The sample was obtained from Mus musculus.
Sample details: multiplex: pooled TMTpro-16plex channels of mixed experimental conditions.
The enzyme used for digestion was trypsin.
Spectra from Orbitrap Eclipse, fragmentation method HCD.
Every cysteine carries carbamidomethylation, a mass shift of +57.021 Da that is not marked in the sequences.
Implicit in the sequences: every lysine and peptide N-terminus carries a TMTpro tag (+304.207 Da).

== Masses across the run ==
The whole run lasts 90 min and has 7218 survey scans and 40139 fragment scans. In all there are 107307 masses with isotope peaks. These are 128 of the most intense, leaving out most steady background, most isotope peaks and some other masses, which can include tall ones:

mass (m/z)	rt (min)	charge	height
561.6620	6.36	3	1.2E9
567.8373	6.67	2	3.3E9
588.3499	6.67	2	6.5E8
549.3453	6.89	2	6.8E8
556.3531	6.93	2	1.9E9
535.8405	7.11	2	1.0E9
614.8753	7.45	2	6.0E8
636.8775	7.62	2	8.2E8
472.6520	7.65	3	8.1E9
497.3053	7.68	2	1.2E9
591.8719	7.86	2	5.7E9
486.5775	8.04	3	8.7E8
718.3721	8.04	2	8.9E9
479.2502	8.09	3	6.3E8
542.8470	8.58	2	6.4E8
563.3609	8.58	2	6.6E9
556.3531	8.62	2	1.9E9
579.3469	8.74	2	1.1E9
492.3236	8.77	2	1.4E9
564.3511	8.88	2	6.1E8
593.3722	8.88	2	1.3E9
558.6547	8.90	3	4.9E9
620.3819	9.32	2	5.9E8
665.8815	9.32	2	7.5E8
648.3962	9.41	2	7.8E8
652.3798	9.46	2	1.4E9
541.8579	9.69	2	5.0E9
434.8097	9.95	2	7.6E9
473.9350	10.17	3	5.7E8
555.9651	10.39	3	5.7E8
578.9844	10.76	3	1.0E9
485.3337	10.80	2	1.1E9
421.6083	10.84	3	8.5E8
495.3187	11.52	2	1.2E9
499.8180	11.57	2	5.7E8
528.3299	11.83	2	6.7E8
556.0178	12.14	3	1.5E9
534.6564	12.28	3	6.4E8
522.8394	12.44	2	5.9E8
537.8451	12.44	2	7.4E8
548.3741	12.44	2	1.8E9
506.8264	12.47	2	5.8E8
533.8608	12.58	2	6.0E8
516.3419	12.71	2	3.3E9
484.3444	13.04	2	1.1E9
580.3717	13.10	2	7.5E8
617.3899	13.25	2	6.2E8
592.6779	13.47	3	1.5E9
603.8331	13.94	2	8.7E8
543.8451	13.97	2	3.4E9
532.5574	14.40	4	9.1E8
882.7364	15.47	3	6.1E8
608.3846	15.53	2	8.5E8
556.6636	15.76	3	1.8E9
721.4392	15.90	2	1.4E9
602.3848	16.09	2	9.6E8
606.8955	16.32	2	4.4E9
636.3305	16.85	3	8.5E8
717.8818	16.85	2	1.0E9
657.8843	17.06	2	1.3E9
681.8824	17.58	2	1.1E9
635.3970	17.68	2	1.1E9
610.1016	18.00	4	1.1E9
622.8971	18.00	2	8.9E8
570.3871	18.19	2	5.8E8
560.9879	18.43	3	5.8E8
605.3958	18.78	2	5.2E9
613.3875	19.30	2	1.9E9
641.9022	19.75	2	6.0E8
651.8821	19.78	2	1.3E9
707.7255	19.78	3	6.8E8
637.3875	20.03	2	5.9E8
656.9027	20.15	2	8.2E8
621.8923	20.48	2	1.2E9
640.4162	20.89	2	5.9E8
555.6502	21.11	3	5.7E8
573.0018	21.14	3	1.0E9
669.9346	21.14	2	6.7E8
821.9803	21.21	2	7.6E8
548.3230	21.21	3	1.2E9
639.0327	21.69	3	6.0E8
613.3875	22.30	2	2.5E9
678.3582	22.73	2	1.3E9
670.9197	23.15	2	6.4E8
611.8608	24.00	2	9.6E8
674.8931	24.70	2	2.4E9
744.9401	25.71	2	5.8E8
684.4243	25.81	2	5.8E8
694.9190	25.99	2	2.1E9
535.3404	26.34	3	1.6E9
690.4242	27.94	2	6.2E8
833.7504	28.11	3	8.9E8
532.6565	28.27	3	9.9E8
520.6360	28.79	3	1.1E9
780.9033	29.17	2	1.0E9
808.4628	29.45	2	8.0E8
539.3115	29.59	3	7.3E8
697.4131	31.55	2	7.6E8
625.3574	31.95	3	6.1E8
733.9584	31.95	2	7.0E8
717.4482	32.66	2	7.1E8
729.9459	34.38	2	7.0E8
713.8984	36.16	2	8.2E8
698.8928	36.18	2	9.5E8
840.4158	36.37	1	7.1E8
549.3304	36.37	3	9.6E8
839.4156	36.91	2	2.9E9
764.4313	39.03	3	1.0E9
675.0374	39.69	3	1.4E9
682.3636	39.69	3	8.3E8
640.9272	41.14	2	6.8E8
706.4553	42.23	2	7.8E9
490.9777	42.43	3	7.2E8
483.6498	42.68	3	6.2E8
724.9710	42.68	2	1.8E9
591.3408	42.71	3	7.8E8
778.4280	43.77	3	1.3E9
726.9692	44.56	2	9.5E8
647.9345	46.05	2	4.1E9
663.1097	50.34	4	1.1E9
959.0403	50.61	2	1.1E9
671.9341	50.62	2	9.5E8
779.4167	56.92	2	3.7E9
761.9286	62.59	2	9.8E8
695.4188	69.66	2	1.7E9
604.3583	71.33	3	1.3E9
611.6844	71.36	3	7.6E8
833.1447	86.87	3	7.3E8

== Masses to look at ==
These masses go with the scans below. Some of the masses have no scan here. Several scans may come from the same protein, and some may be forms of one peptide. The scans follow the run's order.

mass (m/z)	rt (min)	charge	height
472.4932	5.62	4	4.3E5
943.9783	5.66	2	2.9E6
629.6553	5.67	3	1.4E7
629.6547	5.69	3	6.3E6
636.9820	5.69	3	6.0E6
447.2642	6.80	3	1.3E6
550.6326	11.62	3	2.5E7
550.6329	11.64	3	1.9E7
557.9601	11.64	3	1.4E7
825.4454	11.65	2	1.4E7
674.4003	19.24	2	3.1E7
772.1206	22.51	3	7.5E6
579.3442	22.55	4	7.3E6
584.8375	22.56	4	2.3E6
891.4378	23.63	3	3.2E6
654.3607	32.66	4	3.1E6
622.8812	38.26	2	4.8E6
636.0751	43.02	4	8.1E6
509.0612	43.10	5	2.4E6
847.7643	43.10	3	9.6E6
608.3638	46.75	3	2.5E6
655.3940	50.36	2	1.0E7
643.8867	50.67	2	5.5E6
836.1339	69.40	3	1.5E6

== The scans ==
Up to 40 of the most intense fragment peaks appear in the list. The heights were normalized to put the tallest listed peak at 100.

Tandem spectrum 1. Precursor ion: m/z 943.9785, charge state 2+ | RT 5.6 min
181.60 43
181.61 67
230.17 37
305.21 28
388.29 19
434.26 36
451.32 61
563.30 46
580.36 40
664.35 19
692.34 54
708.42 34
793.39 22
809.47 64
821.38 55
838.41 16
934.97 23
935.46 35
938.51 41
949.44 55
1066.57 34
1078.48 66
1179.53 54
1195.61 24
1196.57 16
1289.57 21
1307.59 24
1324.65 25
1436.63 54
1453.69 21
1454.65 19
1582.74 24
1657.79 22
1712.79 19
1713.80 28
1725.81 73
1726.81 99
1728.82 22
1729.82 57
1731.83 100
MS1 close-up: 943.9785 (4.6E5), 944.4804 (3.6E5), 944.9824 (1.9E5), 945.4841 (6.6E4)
Candidate: EEEEQETQEK (0.99)
Protein: Neurofilament medium polypeptide (Nefm, P08553)
Fragment annotation:
181.60 43 ?
181.61 67 ?
230.17 37 ?
305.21 28 cleaved tag
388.29 19 ?
434.26 36 b1
451.32 61 y1
563.30 46 b2
580.36 40 y2
664.35 19 a3
692.34 54 b3
708.42 34 y3
793.39 22 a4
809.47 64 y4
821.38 55 b4
838.41 16 ?
934.97 23 precursor-H2O++
935.46 35 precursor-NH3++
938.51 41 y5
949.44 55 b5
1066.57 34 y6
1078.48 66 b6
1179.53 54 b7
1195.61 24 y7
1196.57 16 ?
1289.57 21 b8-H2O
1307.59 24 b8
1324.65 25 y8
1436.63 54 b9
1453.69 21 y9
1454.65 19 ?
1582.74 24 ?
1657.79 22 ?
1712.79 19 ?
1713.80 28 ?
1725.81 73 ?
1726.81 99 ?
1728.82 22 ?
1729.82 57 ?
1731.83 100 ?

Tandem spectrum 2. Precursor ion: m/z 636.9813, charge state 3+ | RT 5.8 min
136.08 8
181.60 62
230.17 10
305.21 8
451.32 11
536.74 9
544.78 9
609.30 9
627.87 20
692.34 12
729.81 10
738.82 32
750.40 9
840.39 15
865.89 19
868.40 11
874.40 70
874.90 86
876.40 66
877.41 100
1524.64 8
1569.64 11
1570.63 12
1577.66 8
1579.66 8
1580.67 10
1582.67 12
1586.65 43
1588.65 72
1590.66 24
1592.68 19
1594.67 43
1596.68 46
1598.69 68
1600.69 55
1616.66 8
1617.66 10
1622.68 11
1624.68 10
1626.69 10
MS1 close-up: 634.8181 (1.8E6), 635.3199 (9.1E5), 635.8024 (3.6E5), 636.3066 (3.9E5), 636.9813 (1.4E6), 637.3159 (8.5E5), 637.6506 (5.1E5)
Candidate: no reliable match

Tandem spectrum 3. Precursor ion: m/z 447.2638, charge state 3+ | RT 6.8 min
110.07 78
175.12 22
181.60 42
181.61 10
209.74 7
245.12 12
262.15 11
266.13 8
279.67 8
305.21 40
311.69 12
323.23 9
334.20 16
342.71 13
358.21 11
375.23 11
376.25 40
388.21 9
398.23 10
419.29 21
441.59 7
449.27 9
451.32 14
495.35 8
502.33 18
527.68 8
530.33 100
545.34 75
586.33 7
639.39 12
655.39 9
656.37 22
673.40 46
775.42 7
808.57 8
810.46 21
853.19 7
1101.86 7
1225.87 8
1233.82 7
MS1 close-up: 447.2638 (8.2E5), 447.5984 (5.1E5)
Candidate: PQHQGILSR (0.99)
Protein: Nuclear pore complex protein Nup153 (Nup153, E9Q3G8)
Fragment annotation:
110.07 78 imm. H
175.12 22 y1
181.60 42 ?
181.61 10 ?
209.74 7 ?
245.12 12 y2-NH3
262.15 11 y2
266.13 8 internal-QH
279.67 8 ?
305.21 40 cleaved tag
311.69 12 ?
323.23 9 ?
334.20 16 b3++
342.71 13 ?
358.21 11 y3-NH3
375.23 11 y3
376.25 40 ?
388.21 9 ?
398.23 10 b4++
419.29 21 ?
441.59 7 precursor-NH3+++
449.27 9 ?
451.32 14 ?
495.35 8 ?
502.33 18 a2
527.68 8 ?
530.33 100 b2
545.34 75 y5
586.33 7 ?
639.39 12 a3
655.39 9 y6-H2O
656.37 22 y6-NH3
673.40 46 y6
775.42 7 ?
808.57 8 ?
810.46 21 y7
853.19 7 ?
1101.86 7 ?
1225.87 8 ?
1233.82 7 ?

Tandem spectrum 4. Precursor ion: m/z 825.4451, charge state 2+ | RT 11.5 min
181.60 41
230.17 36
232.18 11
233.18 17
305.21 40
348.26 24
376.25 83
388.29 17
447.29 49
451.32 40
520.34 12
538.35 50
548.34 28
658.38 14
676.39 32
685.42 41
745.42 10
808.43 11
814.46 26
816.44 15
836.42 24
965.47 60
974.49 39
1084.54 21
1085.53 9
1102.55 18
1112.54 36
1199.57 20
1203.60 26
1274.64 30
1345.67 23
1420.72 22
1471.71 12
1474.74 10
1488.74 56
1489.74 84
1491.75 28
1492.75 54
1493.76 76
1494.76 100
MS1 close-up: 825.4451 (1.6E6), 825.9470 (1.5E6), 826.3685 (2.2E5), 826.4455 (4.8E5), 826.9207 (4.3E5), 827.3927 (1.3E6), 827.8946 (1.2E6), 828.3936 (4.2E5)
Candidate: AATQCEFSK (0.99)
Protein: DCN1-like protein 1 (Dcun1d1, Q9QZ73) (or a close relative)
Fragment annotation:
181.60 41 ?
230.17 36 ?
232.18 11 ?
233.18 17 ?
305.21 40 cleaved tag
348.26 24 a1
376.25 83 b1
388.29 17 ?
447.29 49 b2
451.32 40 y1
520.34 12 a3
538.35 50 y2
548.34 28 b3
658.38 14 b4-H2O
676.39 32 b4
685.42 41 y3
745.42 10 ?
808.43 11 a5
814.46 26 y4
816.44 15 precursor-H2O++
836.42 24 b5
965.47 60 b6
974.49 39 y5
1084.54 21 y6-H2O
1085.53 9 y6-NH3
1102.55 18 y6
1112.54 36 b7
1199.57 20 b8
1203.60 26 y7
1274.64 30 y8
1345.67 23 ?
1420.72 22 ?
1471.71 12 ?
1474.74 10 ?
1488.74 56 ?
1489.74 84 ?
1491.75 28 ?
1492.75 54 ?
1493.76 76 ?
1494.76 100 ?

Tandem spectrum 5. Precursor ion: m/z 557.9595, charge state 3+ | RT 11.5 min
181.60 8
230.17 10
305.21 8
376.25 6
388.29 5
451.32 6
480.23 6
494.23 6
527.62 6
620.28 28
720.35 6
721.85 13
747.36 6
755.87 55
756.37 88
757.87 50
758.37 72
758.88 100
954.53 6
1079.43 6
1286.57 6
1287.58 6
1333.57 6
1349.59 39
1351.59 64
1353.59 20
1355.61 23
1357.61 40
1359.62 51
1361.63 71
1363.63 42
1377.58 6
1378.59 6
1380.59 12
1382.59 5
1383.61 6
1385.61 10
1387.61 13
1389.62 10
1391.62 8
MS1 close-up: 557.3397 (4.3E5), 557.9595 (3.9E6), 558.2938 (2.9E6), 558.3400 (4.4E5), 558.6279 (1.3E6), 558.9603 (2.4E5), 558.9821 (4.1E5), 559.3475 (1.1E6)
Candidate: not identified

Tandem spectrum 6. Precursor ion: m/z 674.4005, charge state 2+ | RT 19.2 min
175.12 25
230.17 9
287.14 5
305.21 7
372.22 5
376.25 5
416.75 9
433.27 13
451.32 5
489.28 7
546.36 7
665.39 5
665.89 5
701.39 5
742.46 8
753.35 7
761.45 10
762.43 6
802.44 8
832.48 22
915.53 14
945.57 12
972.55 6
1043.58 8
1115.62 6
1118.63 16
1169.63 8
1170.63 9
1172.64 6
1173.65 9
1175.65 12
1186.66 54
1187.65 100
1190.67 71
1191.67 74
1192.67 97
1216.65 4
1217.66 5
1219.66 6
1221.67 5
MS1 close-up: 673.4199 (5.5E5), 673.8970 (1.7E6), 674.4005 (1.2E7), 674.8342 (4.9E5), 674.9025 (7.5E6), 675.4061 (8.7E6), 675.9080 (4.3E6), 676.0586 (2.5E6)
Candidate: ATEGVLGLQR (0.85)
Protein: Protein phosphatase 1 regulatory subunit 12C (Ppp1r12c, Q3UMT1)
Fragment annotation:
175.12 25 y1
230.17 9 ?
287.14 5 ?
305.21 7 cleaved tag
372.22 5 ?
376.25 5 b1
416.75 9 ?
433.27 13 ?
451.32 5 ?
489.28 7 ?
546.36 7 ?
665.39 5 precursor-H2O++
665.89 5 precursor-NH3++
701.39 5 ?
742.46 8 y7
753.35 7 ?
761.45 10 ?
762.43 6 b5
802.44 8 ?
832.48 22 ?
915.53 14 ?
945.57 12 ?
972.55 6 y9
1043.58 8 ?
1115.62 6 ?
1118.63 16 ?
1169.63 8 ?
1170.63 9 ?
1172.64 6 ?
1173.65 9 ?
1175.65 12 ?
1186.66 54 ?
1187.65 100 ?
1190.67 71 ?
1191.67 74 ?
1192.67 97 ?
1216.65 4 ?
1217.66 5 ?
1219.66 6 ?
1221.67 5 ?

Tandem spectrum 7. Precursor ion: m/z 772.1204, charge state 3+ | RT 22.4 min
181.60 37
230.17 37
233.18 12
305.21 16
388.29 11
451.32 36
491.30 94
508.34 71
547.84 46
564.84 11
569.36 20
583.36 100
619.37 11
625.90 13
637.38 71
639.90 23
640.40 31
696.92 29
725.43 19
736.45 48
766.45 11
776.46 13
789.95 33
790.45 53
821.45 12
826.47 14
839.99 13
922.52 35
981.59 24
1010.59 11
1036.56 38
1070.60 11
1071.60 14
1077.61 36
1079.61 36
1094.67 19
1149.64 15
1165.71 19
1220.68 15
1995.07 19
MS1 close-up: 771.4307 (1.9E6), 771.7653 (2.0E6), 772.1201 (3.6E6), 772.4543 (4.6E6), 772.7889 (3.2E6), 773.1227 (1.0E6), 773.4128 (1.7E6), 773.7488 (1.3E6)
Candidate: KEDIAINGEVEGK (0.99)
Protein: Neurofilament medium polypeptide (Nefm, P08553)
Fragment annotation:
181.60 37 ?
230.17 37 ?
233.18 12 ?
305.21 16 cleaved tag
388.29 11 ?
451.32 36 y1
491.30 94 b3++
508.34 71 y2
547.84 46 b4++
564.84 11 ?
569.36 20 ?
583.36 100 b5++
619.37 11 y3-H2O
625.90 13 ?
637.38 71 y3
639.90 23 b6++
640.40 31 b6++ 13C
696.92 29 b7++
725.43 19 b8++
736.45 48 y4
766.45 11 precursor-NH3+++
776.46 13 ?
789.95 33 b9++
790.45 53 b9++ 13C
821.45 12 ?
826.47 14 ?
839.99 13 ?
922.52 35 y6
981.59 24 b3
1010.59 11 ?
1036.56 38 y7
1070.60 11 ?
1071.60 14 ?
1077.61 36 ?
1079.61 36 ?
1094.67 19 b4
1149.64 15 y8
1165.71 19 b5
1220.68 15 y9
1995.07 19 ?

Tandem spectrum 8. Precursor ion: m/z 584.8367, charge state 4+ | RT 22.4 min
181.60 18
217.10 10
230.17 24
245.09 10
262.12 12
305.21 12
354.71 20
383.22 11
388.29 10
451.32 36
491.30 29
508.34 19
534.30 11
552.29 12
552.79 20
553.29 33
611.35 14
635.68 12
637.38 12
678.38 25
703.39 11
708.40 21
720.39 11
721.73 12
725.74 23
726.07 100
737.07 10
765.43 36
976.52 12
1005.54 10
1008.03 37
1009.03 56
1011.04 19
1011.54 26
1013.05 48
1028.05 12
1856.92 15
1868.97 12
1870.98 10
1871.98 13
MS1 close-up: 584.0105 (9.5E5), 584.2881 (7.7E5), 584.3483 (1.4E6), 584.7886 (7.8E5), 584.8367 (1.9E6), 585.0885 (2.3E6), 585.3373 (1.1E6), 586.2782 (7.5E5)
Candidate: KEDIAINGEVEGK, carrying a sodium ion in place of a proton (+21.982 Da) at an undetermined site (0.35)
Protein: Neurofilament medium polypeptide (Nefm, P08553), if the peptide is right
Fragment annotation:
181.60 18 ?
217.10 10 ?
230.17 24 ?
245.09 10 ?
262.12 12 ?
305.21 12 cleaved tag
354.71 20 ?
383.22 11 ?
388.29 10 ?
451.32 36 y1
491.30 29 b3++
508.34 19 y2
534.30 11 ?
552.29 12 ?
552.79 20 ?
553.29 33 ?
611.35 14 ?
635.68 12 ?
637.38 12 y3
678.38 25 y10++
703.39 11 ?
708.40 21 ?
720.39 11 ?
721.73 12 ?
725.74 23 ?
726.07 100 ?
737.07 10 ?
765.43 36 ?
976.52 12 ?
1005.54 10 ?
1008.03 37 ?
1009.03 56 ?
1011.04 19 ?
1011.54 26 ?
1013.05 48 ?
1028.05 12 ?
1856.92 15 ?
1868.97 12 ?
1870.98 10 ?
1871.98 13 ?

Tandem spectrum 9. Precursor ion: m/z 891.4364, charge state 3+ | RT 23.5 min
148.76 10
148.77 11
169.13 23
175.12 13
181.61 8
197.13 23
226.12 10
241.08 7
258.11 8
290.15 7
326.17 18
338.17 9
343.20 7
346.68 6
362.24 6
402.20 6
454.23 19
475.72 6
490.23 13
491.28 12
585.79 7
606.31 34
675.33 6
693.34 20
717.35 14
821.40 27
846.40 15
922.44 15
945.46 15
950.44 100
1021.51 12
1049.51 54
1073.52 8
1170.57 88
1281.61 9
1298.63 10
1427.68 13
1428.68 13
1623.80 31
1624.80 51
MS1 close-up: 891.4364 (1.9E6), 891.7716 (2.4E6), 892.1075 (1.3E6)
Candidate: GEDSQEVPVEQPQVENIAEDR (0.99)
Protein: Phosphatidylinositol-3,5-bisphosphate 3-phosphatase MTMR3 (Mtmr3, Q8K296)
Fragment annotation:
148.76 10 ?
148.77 11 ?
169.13 23 internal-VP-CO
175.12 13 y1
181.61 8 ?
197.13 23 internal-VP
226.12 10 internal-QP
241.08 7 ?
258.11 8 internal-QE
290.15 7 y2
326.17 18 internal-EVP
338.17 9 ?
343.20 7 ?
346.68 6 ?
362.24 6 b1
402.20 6 ?
454.23 19 internal-QEVP
475.72 6 ?
490.23 13 y4
491.28 12 b2
585.79 7 y10++
606.31 34 b3
675.33 6 b4-H2O
693.34 20 b4
717.35 14 y6
821.40 27 b5
846.40 15 y7
922.44 15 a6
945.46 15 y8
950.44 100 b6
1021.51 12 a7
1049.51 54 b7
1073.52 8 y9
1170.57 88 y10
1281.61 9 y11-NH3
1298.63 10 y11
1427.68 13 y12
1428.68 13 y12 13C
1623.80 31 y14
1624.80 51 y14 13C

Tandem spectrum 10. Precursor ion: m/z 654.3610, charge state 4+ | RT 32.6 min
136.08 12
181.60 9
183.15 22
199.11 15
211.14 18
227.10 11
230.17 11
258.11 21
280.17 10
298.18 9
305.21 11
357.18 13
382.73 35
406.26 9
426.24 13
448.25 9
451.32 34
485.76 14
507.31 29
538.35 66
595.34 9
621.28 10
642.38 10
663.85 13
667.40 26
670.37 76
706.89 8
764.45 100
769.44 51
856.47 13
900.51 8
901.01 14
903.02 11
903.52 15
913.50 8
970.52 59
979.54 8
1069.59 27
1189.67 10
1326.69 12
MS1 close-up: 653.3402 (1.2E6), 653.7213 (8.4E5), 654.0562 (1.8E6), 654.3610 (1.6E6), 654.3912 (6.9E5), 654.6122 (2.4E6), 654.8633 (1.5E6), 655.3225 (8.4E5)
Candidate: TTYVSGGVQEVPLSQPESK (0.99)
Protein: Collagen alpha-3(VI) chain (Col6a3, E9PWQ3)
Fragment annotation:
136.08 12 imm. Y
181.60 9 ?
183.15 22 internal-PL-CO
199.11 15 internal-PE-CO
211.14 18 internal-PL
227.10 11 internal-PE
230.17 11 ?
258.11 21 internal-QE
280.17 10 internal-PLS-H2O
298.18 9 internal-PLS
305.21 11 cleaved tag
357.18 13 internal-VQE
382.73 35 y4++
406.26 9 b1
426.24 13 internal-PLSQ
448.25 9 ?
451.32 34 y1
485.76 14 ?
507.31 29 b2
538.35 66 y2
595.34 9 y8++
621.28 10 ?
642.38 10 a3
663.85 13 ?
667.40 26 y3
670.37 76 b3
706.89 8 ?
764.45 100 y4
769.44 51 b4
856.47 13 b5
900.51 8 ?
901.01 14 ?
903.02 11 ?
903.52 15 ?
913.50 8 b6
970.52 59 b7
979.54 8 y6
1069.59 27 b8
1189.67 10 y8
1326.69 12 b10

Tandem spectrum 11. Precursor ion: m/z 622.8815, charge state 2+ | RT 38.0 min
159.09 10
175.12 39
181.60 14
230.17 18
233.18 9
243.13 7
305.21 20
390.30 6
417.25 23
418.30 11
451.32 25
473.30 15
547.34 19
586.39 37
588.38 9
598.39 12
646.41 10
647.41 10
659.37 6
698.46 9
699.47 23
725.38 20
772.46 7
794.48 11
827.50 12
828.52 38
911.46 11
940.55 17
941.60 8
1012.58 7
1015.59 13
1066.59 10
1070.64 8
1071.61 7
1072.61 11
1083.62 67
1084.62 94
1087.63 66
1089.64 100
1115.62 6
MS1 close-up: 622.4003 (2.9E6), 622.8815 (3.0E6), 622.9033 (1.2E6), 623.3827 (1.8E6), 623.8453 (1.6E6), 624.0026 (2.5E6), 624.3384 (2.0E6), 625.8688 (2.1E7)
Candidate: PALLELER (0.99)
Protein: Protein phosphatase 1 regulatory subunit 12C (Ppp1r12c, Q3UMT1)
Fragment annotation:
159.09 10 ?
175.12 39 y1
181.60 14 ?
230.17 18 ?
233.18 9 ?
243.13 7 ?
305.21 20 cleaved tag
390.30 6 ?
417.25 23 y3
418.30 11 ?
451.32 25 ?
473.30 15 b2
547.34 19 ?
586.39 37 b3
588.38 9 ?
598.39 12 ?
646.41 10 ?
647.41 10 ?
659.37 6 y5
698.46 9 ?
699.47 23 b4
725.38 20 ?
772.46 7 y6
794.48 11 ?
827.50 12 ?
828.52 38 b5
911.46 11 ?
940.55 17 ?
941.60 8 b6
1012.58 7 ?
1015.59 13 ?
1066.59 10 ?
1070.64 8 b7
1071.61 7 ?
1072.61 11 ?
1083.62 67 ?
1084.62 94 ?
1087.63 66 ?
1089.64 100 ?
1115.62 6 ?

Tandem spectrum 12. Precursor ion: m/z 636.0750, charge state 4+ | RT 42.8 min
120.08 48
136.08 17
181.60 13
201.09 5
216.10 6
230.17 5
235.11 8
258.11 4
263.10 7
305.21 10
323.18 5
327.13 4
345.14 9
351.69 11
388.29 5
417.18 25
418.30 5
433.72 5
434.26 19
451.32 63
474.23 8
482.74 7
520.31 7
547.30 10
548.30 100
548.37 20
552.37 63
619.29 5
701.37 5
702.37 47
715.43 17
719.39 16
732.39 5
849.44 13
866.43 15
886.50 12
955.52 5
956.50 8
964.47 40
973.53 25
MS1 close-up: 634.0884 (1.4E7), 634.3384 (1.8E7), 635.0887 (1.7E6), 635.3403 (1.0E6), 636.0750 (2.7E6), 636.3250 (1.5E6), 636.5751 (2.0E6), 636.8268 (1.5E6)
Candidate: ENPGFDFSGAEISGNYTK (0.99)
Protein: NudC domain-containing protein 2 (Nudcd2, Q9CQ48)
Fragment annotation:
120.08 48 imm. F
136.08 17 imm. Y
181.60 13 ?
201.09 5 internal-AE
216.10 6 internal-SGA
230.17 5 ?
235.11 8 internal-FS
258.11 4 internal-GAE
263.10 7 internal-FD
305.21 10 cleaved tag
323.18 5 ?
327.13 4 ?
345.14 9 internal-SGAE
351.69 11 ?
388.29 5 ?
417.18 25 internal-PGFD
418.30 5 ?
433.72 5 ?
434.26 19 b1
451.32 63 y1
474.23 8 ?
482.74 7 ?
520.31 7 a2
547.30 10 ?
548.30 100 b2
548.37 20 ?
552.37 63 y2
619.29 5 ?
701.37 5 ?
702.37 47 b4
715.43 17 y3
719.39 16 ?
732.39 5 ?
849.44 13 b5
866.43 15 ?
886.50 12 y5
955.52 5 y6-H2O
956.50 8 y6-NH3
964.47 40 b6
973.53 25 y6

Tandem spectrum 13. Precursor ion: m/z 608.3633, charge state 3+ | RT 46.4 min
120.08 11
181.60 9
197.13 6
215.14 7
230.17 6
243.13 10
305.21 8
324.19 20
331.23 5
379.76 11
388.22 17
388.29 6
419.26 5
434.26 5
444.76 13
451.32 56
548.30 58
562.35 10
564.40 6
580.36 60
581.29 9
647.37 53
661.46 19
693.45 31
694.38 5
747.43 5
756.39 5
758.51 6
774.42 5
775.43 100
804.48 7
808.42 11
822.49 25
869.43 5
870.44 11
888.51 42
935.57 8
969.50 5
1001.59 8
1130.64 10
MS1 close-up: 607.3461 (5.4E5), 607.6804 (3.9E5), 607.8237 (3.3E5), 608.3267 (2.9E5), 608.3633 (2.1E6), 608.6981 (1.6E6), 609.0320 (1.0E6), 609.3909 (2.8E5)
Candidate: NEVQLLEIEK (0.99)
Protein: MORC family CW-type zinc finger protein 3 (Morc3, F7BJB9)
Fragment annotation:
120.08 11 ?
181.60 9 ?
197.13 6 ?
215.14 7 internal-LE-CO
230.17 6 ?
243.13 10 internal-LE
305.21 8 cleaved tag
324.19 20 ?
331.23 5 ?
379.76 11 ?
388.22 17 ?
388.29 6 ?
419.26 5 b1
434.26 5 ?
444.76 13 ?
451.32 56 y1
548.30 58 b2
562.35 10 y2-H2O
564.40 6 ?
580.36 60 y2
581.29 9 ?
647.37 53 b3
661.46 19 ?
693.45 31 y3
694.38 5 ?
747.43 5 a4
756.39 5 ?
758.51 6 ?
774.42 5 ?
775.43 100 b4
804.48 7 y4-H2O
808.42 11 ?
822.49 25 y4
869.43 5 ?
870.44 11 ?
888.51 42 b5
935.57 8 y5
969.50 5 ?
1001.59 8 b6
1130.64 10 b7

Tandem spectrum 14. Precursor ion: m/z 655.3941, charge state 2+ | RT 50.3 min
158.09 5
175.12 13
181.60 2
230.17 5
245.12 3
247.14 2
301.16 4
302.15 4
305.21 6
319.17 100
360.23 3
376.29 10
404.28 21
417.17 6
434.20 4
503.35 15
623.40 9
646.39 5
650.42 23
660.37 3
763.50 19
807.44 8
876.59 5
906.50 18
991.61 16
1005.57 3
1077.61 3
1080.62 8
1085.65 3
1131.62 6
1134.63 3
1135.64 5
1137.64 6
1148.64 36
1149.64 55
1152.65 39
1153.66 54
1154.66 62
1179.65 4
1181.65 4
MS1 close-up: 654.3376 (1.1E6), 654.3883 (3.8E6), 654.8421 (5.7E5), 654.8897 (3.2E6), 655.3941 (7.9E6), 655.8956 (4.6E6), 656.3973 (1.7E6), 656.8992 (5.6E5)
Candidate: VVFLIDGSR (0.99)
Protein: Collagen alpha-3(VI) chain (Col6a3, E9PWQ3)
Fragment annotation:
158.09 5 y1-NH3
175.12 13 y1
181.60 2 ?
230.17 5 ?
245.12 3 y2-NH3
247.14 2 internal-VF
301.16 4 y3-H2O
302.15 4 y3-NH3
305.21 6 cleaved tag
319.17 100 y3
360.23 3 internal-VFL
376.29 10 a1
404.28 21 b1
417.17 6 y4-NH3
434.20 4 y4
503.35 15 b2
623.40 9 ?
646.39 5 precursor-H2O++
650.42 23 b3
660.37 3 y6
763.50 19 b4
807.44 8 y7
876.59 5 b5
906.50 18 y8
991.61 16 b6
1005.57 3 ?
1077.61 3 ?
1080.62 8 ?
1085.65 3 ?
1131.62 6 ?
1134.63 3 ?
1135.64 5 ?
1137.64 6 ?
1148.64 36 ?
1149.64 55 ?
1152.65 39 ?
1153.66 54 ?
1154.66 62 ?
1179.65 4 ?
1181.65 4 ?

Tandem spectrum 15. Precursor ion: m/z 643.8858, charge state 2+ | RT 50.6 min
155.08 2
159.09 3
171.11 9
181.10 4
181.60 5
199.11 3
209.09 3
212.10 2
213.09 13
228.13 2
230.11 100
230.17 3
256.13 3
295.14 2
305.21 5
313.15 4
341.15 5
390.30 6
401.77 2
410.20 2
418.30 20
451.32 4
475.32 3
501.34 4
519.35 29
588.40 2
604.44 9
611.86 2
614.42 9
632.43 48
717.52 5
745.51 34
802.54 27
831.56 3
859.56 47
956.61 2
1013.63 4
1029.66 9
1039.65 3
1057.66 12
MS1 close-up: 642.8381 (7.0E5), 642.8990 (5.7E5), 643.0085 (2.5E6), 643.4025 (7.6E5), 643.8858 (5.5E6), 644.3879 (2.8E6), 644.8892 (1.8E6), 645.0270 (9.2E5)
Candidate: LTLLGGPTPN (0.99)
Protein: Collagen alpha-3(VI) chain (Col6a3, E9PWQ3)
Fragment annotation:
155.08 2 internal-GP
159.09 3 ?
171.11 9 internal-LG
181.10 4 internal-PT-H2O
181.60 5 ?
199.11 3 internal-PT
209.09 3 ?
212.10 2 y2-H2O
213.09 13 y2-NH3
228.13 2 internal-LGG
230.11 100 y2
230.17 3 ?
256.13 3 internal-GPT
295.14 2 ?
305.21 5 cleaved tag
313.15 4 y3-H2O
341.15 5 ?
390.30 6 a1
401.77 2 ?
410.20 2 y4-H2O
418.30 20 b1
451.32 4 ?
475.32 3 ?
501.34 4 b2-H2O
519.35 29 b2
588.40 2 ?
604.44 9 a3
611.86 2 ?
614.42 9 b3-H2O
632.43 48 b3
717.52 5 a4
745.51 34 b4
802.54 27 b5
831.56 3 a6
859.56 47 b6
956.61 2 b7
1013.63 4 ?
1029.66 9 a8
1039.65 3 b8-H2O
1057.66 12 b8

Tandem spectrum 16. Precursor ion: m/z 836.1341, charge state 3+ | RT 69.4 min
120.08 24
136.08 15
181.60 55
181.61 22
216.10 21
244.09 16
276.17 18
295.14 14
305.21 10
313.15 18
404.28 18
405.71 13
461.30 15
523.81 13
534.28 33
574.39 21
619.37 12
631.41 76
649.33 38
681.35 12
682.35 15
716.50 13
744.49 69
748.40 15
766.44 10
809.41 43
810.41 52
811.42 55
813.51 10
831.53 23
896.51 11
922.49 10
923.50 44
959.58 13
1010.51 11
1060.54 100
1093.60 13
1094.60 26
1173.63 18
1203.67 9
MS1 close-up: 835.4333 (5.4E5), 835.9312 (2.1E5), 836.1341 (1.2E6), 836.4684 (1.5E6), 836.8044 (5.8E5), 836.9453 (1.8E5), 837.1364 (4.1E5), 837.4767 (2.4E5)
Candidate: VGLGISQSSSLLPSQVPFETR (0.99)
Protein: Phosphatidylinositol-3,5-bisphosphate 3-phosphatase MTMR3 (Mtmr3, Q8K296)
Fragment annotation:
120.08 24 imm. F
136.08 15 ?
181.60 55 ?
181.61 22 ?
216.10 21 internal-SQ
244.09 16 ?
276.17 18 y2
295.14 14 internal-PSQ-H2O
305.21 10 cleaved tag
313.15 18 internal-PSQ
404.28 18 b1
405.71 13 ?
461.30 15 b2
523.81 13 ?
534.28 33 ?
574.39 21 b3
619.37 12 ?
631.41 76 b4
649.33 38 y5
681.35 12 ?
682.35 15 ?
716.50 13 a5
744.49 69 b5
748.40 15 y6
766.44 10 ?
809.41 43 ?
810.41 52 ?
811.42 55 ?
813.51 10 b6-H2O
831.53 23 b6
896.51 11 ?
922.49 10 ?
923.50 44 ?
959.58 13 b7
1010.51 11 ?
1060.54 100 y9
1093.60 13 ?
1094.60 26 ?
1173.63 18 y10
1203.67 9 ?

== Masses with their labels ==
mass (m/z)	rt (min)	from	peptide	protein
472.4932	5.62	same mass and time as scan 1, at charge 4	EEEEQETQEK	Nefm
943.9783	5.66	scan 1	EEEEQETQEK	Nefm
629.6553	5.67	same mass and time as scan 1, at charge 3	EEEEQETQEK	Nefm
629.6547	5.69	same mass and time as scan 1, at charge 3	EEEEQETQEK	Nefm
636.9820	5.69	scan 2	unknown	-
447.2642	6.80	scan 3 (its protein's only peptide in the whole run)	PQHQGILSR	Nup153 (rests on one peptide)
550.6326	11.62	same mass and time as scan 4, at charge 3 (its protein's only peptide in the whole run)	AATQCEFSK	Dcun1d1 (or a close relative) (rests on one peptide)
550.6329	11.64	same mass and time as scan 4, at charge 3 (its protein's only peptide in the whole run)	AATQCEFSK	Dcun1d1 (or a close relative) (rests on one peptide)
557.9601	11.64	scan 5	unknown	-
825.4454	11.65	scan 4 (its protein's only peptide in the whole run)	AATQCEFSK	Dcun1d1 (or a close relative) (rests on one peptide)
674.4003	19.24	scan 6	ATEGVLGLQR	Ppp1r12c
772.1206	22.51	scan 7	KEDIAINGEVEGK	Nefm
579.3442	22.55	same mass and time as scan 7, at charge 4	KEDIAINGEVEGK	Nefm
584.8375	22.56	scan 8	KEDIAINGEVEGK with a sodium ion in place of a proton (+21.982 Da) (unlocalised) (only a guess)	Nefm, if the peptide is right
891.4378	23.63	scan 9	GEDSQEVPVEQPQVENIAEDR	Mtmr3
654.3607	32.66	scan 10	TTYVSGGVQEVPLSQPESK	Col6a3
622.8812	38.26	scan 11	PALLELER	Ppp1r12c
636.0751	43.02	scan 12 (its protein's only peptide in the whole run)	ENPGFDFSGAEISGNYTK	Nudcd2 (rests on one peptide)
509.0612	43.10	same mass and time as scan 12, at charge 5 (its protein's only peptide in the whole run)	ENPGFDFSGAEISGNYTK	Nudcd2 (rests on one peptide)
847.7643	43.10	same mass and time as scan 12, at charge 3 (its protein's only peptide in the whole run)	ENPGFDFSGAEISGNYTK	Nudcd2 (rests on one peptide)
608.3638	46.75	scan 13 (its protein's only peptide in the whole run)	NEVQLLEIEK	Morc3 (rests on one peptide)
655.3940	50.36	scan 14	VVFLIDGSR	Col6a3
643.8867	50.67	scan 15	LTLLGGPTPN	Col6a3
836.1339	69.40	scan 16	VGLGISQSSSLLPSQVPFETR	Mtmr3

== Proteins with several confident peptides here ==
- Scans 1 and 7: 2 peptides of Neurofilament medium polypeptide (Nefm, P08553). These scans cover residues 729-751 of its 848 residues. Scan 8 may belong here too.
- Scans 6 and 11: 2 peptides of Protein phosphatase 1 regulatory subunit 12C (Ppp1r12c, Q3UMT1). These scans cover residues 442-451 and 729-736 of its 782 residues.
- Scans 9 and 16: 2 peptides of Phosphatidylinositol-3,5-bisphosphate 3-phosphatase MTMR3 (Mtmr3, Q8K296). These scans cover residues 783-803 and 816-836 of its 1196 residues.
- Scans 10, 14 and 15: 3 peptides of Collagen alpha-3(VI) chain (Col6a3, E9PWQ3). These scans cover residues 816-834, 1095-1104 and 1231-1239 of its 3284 residues.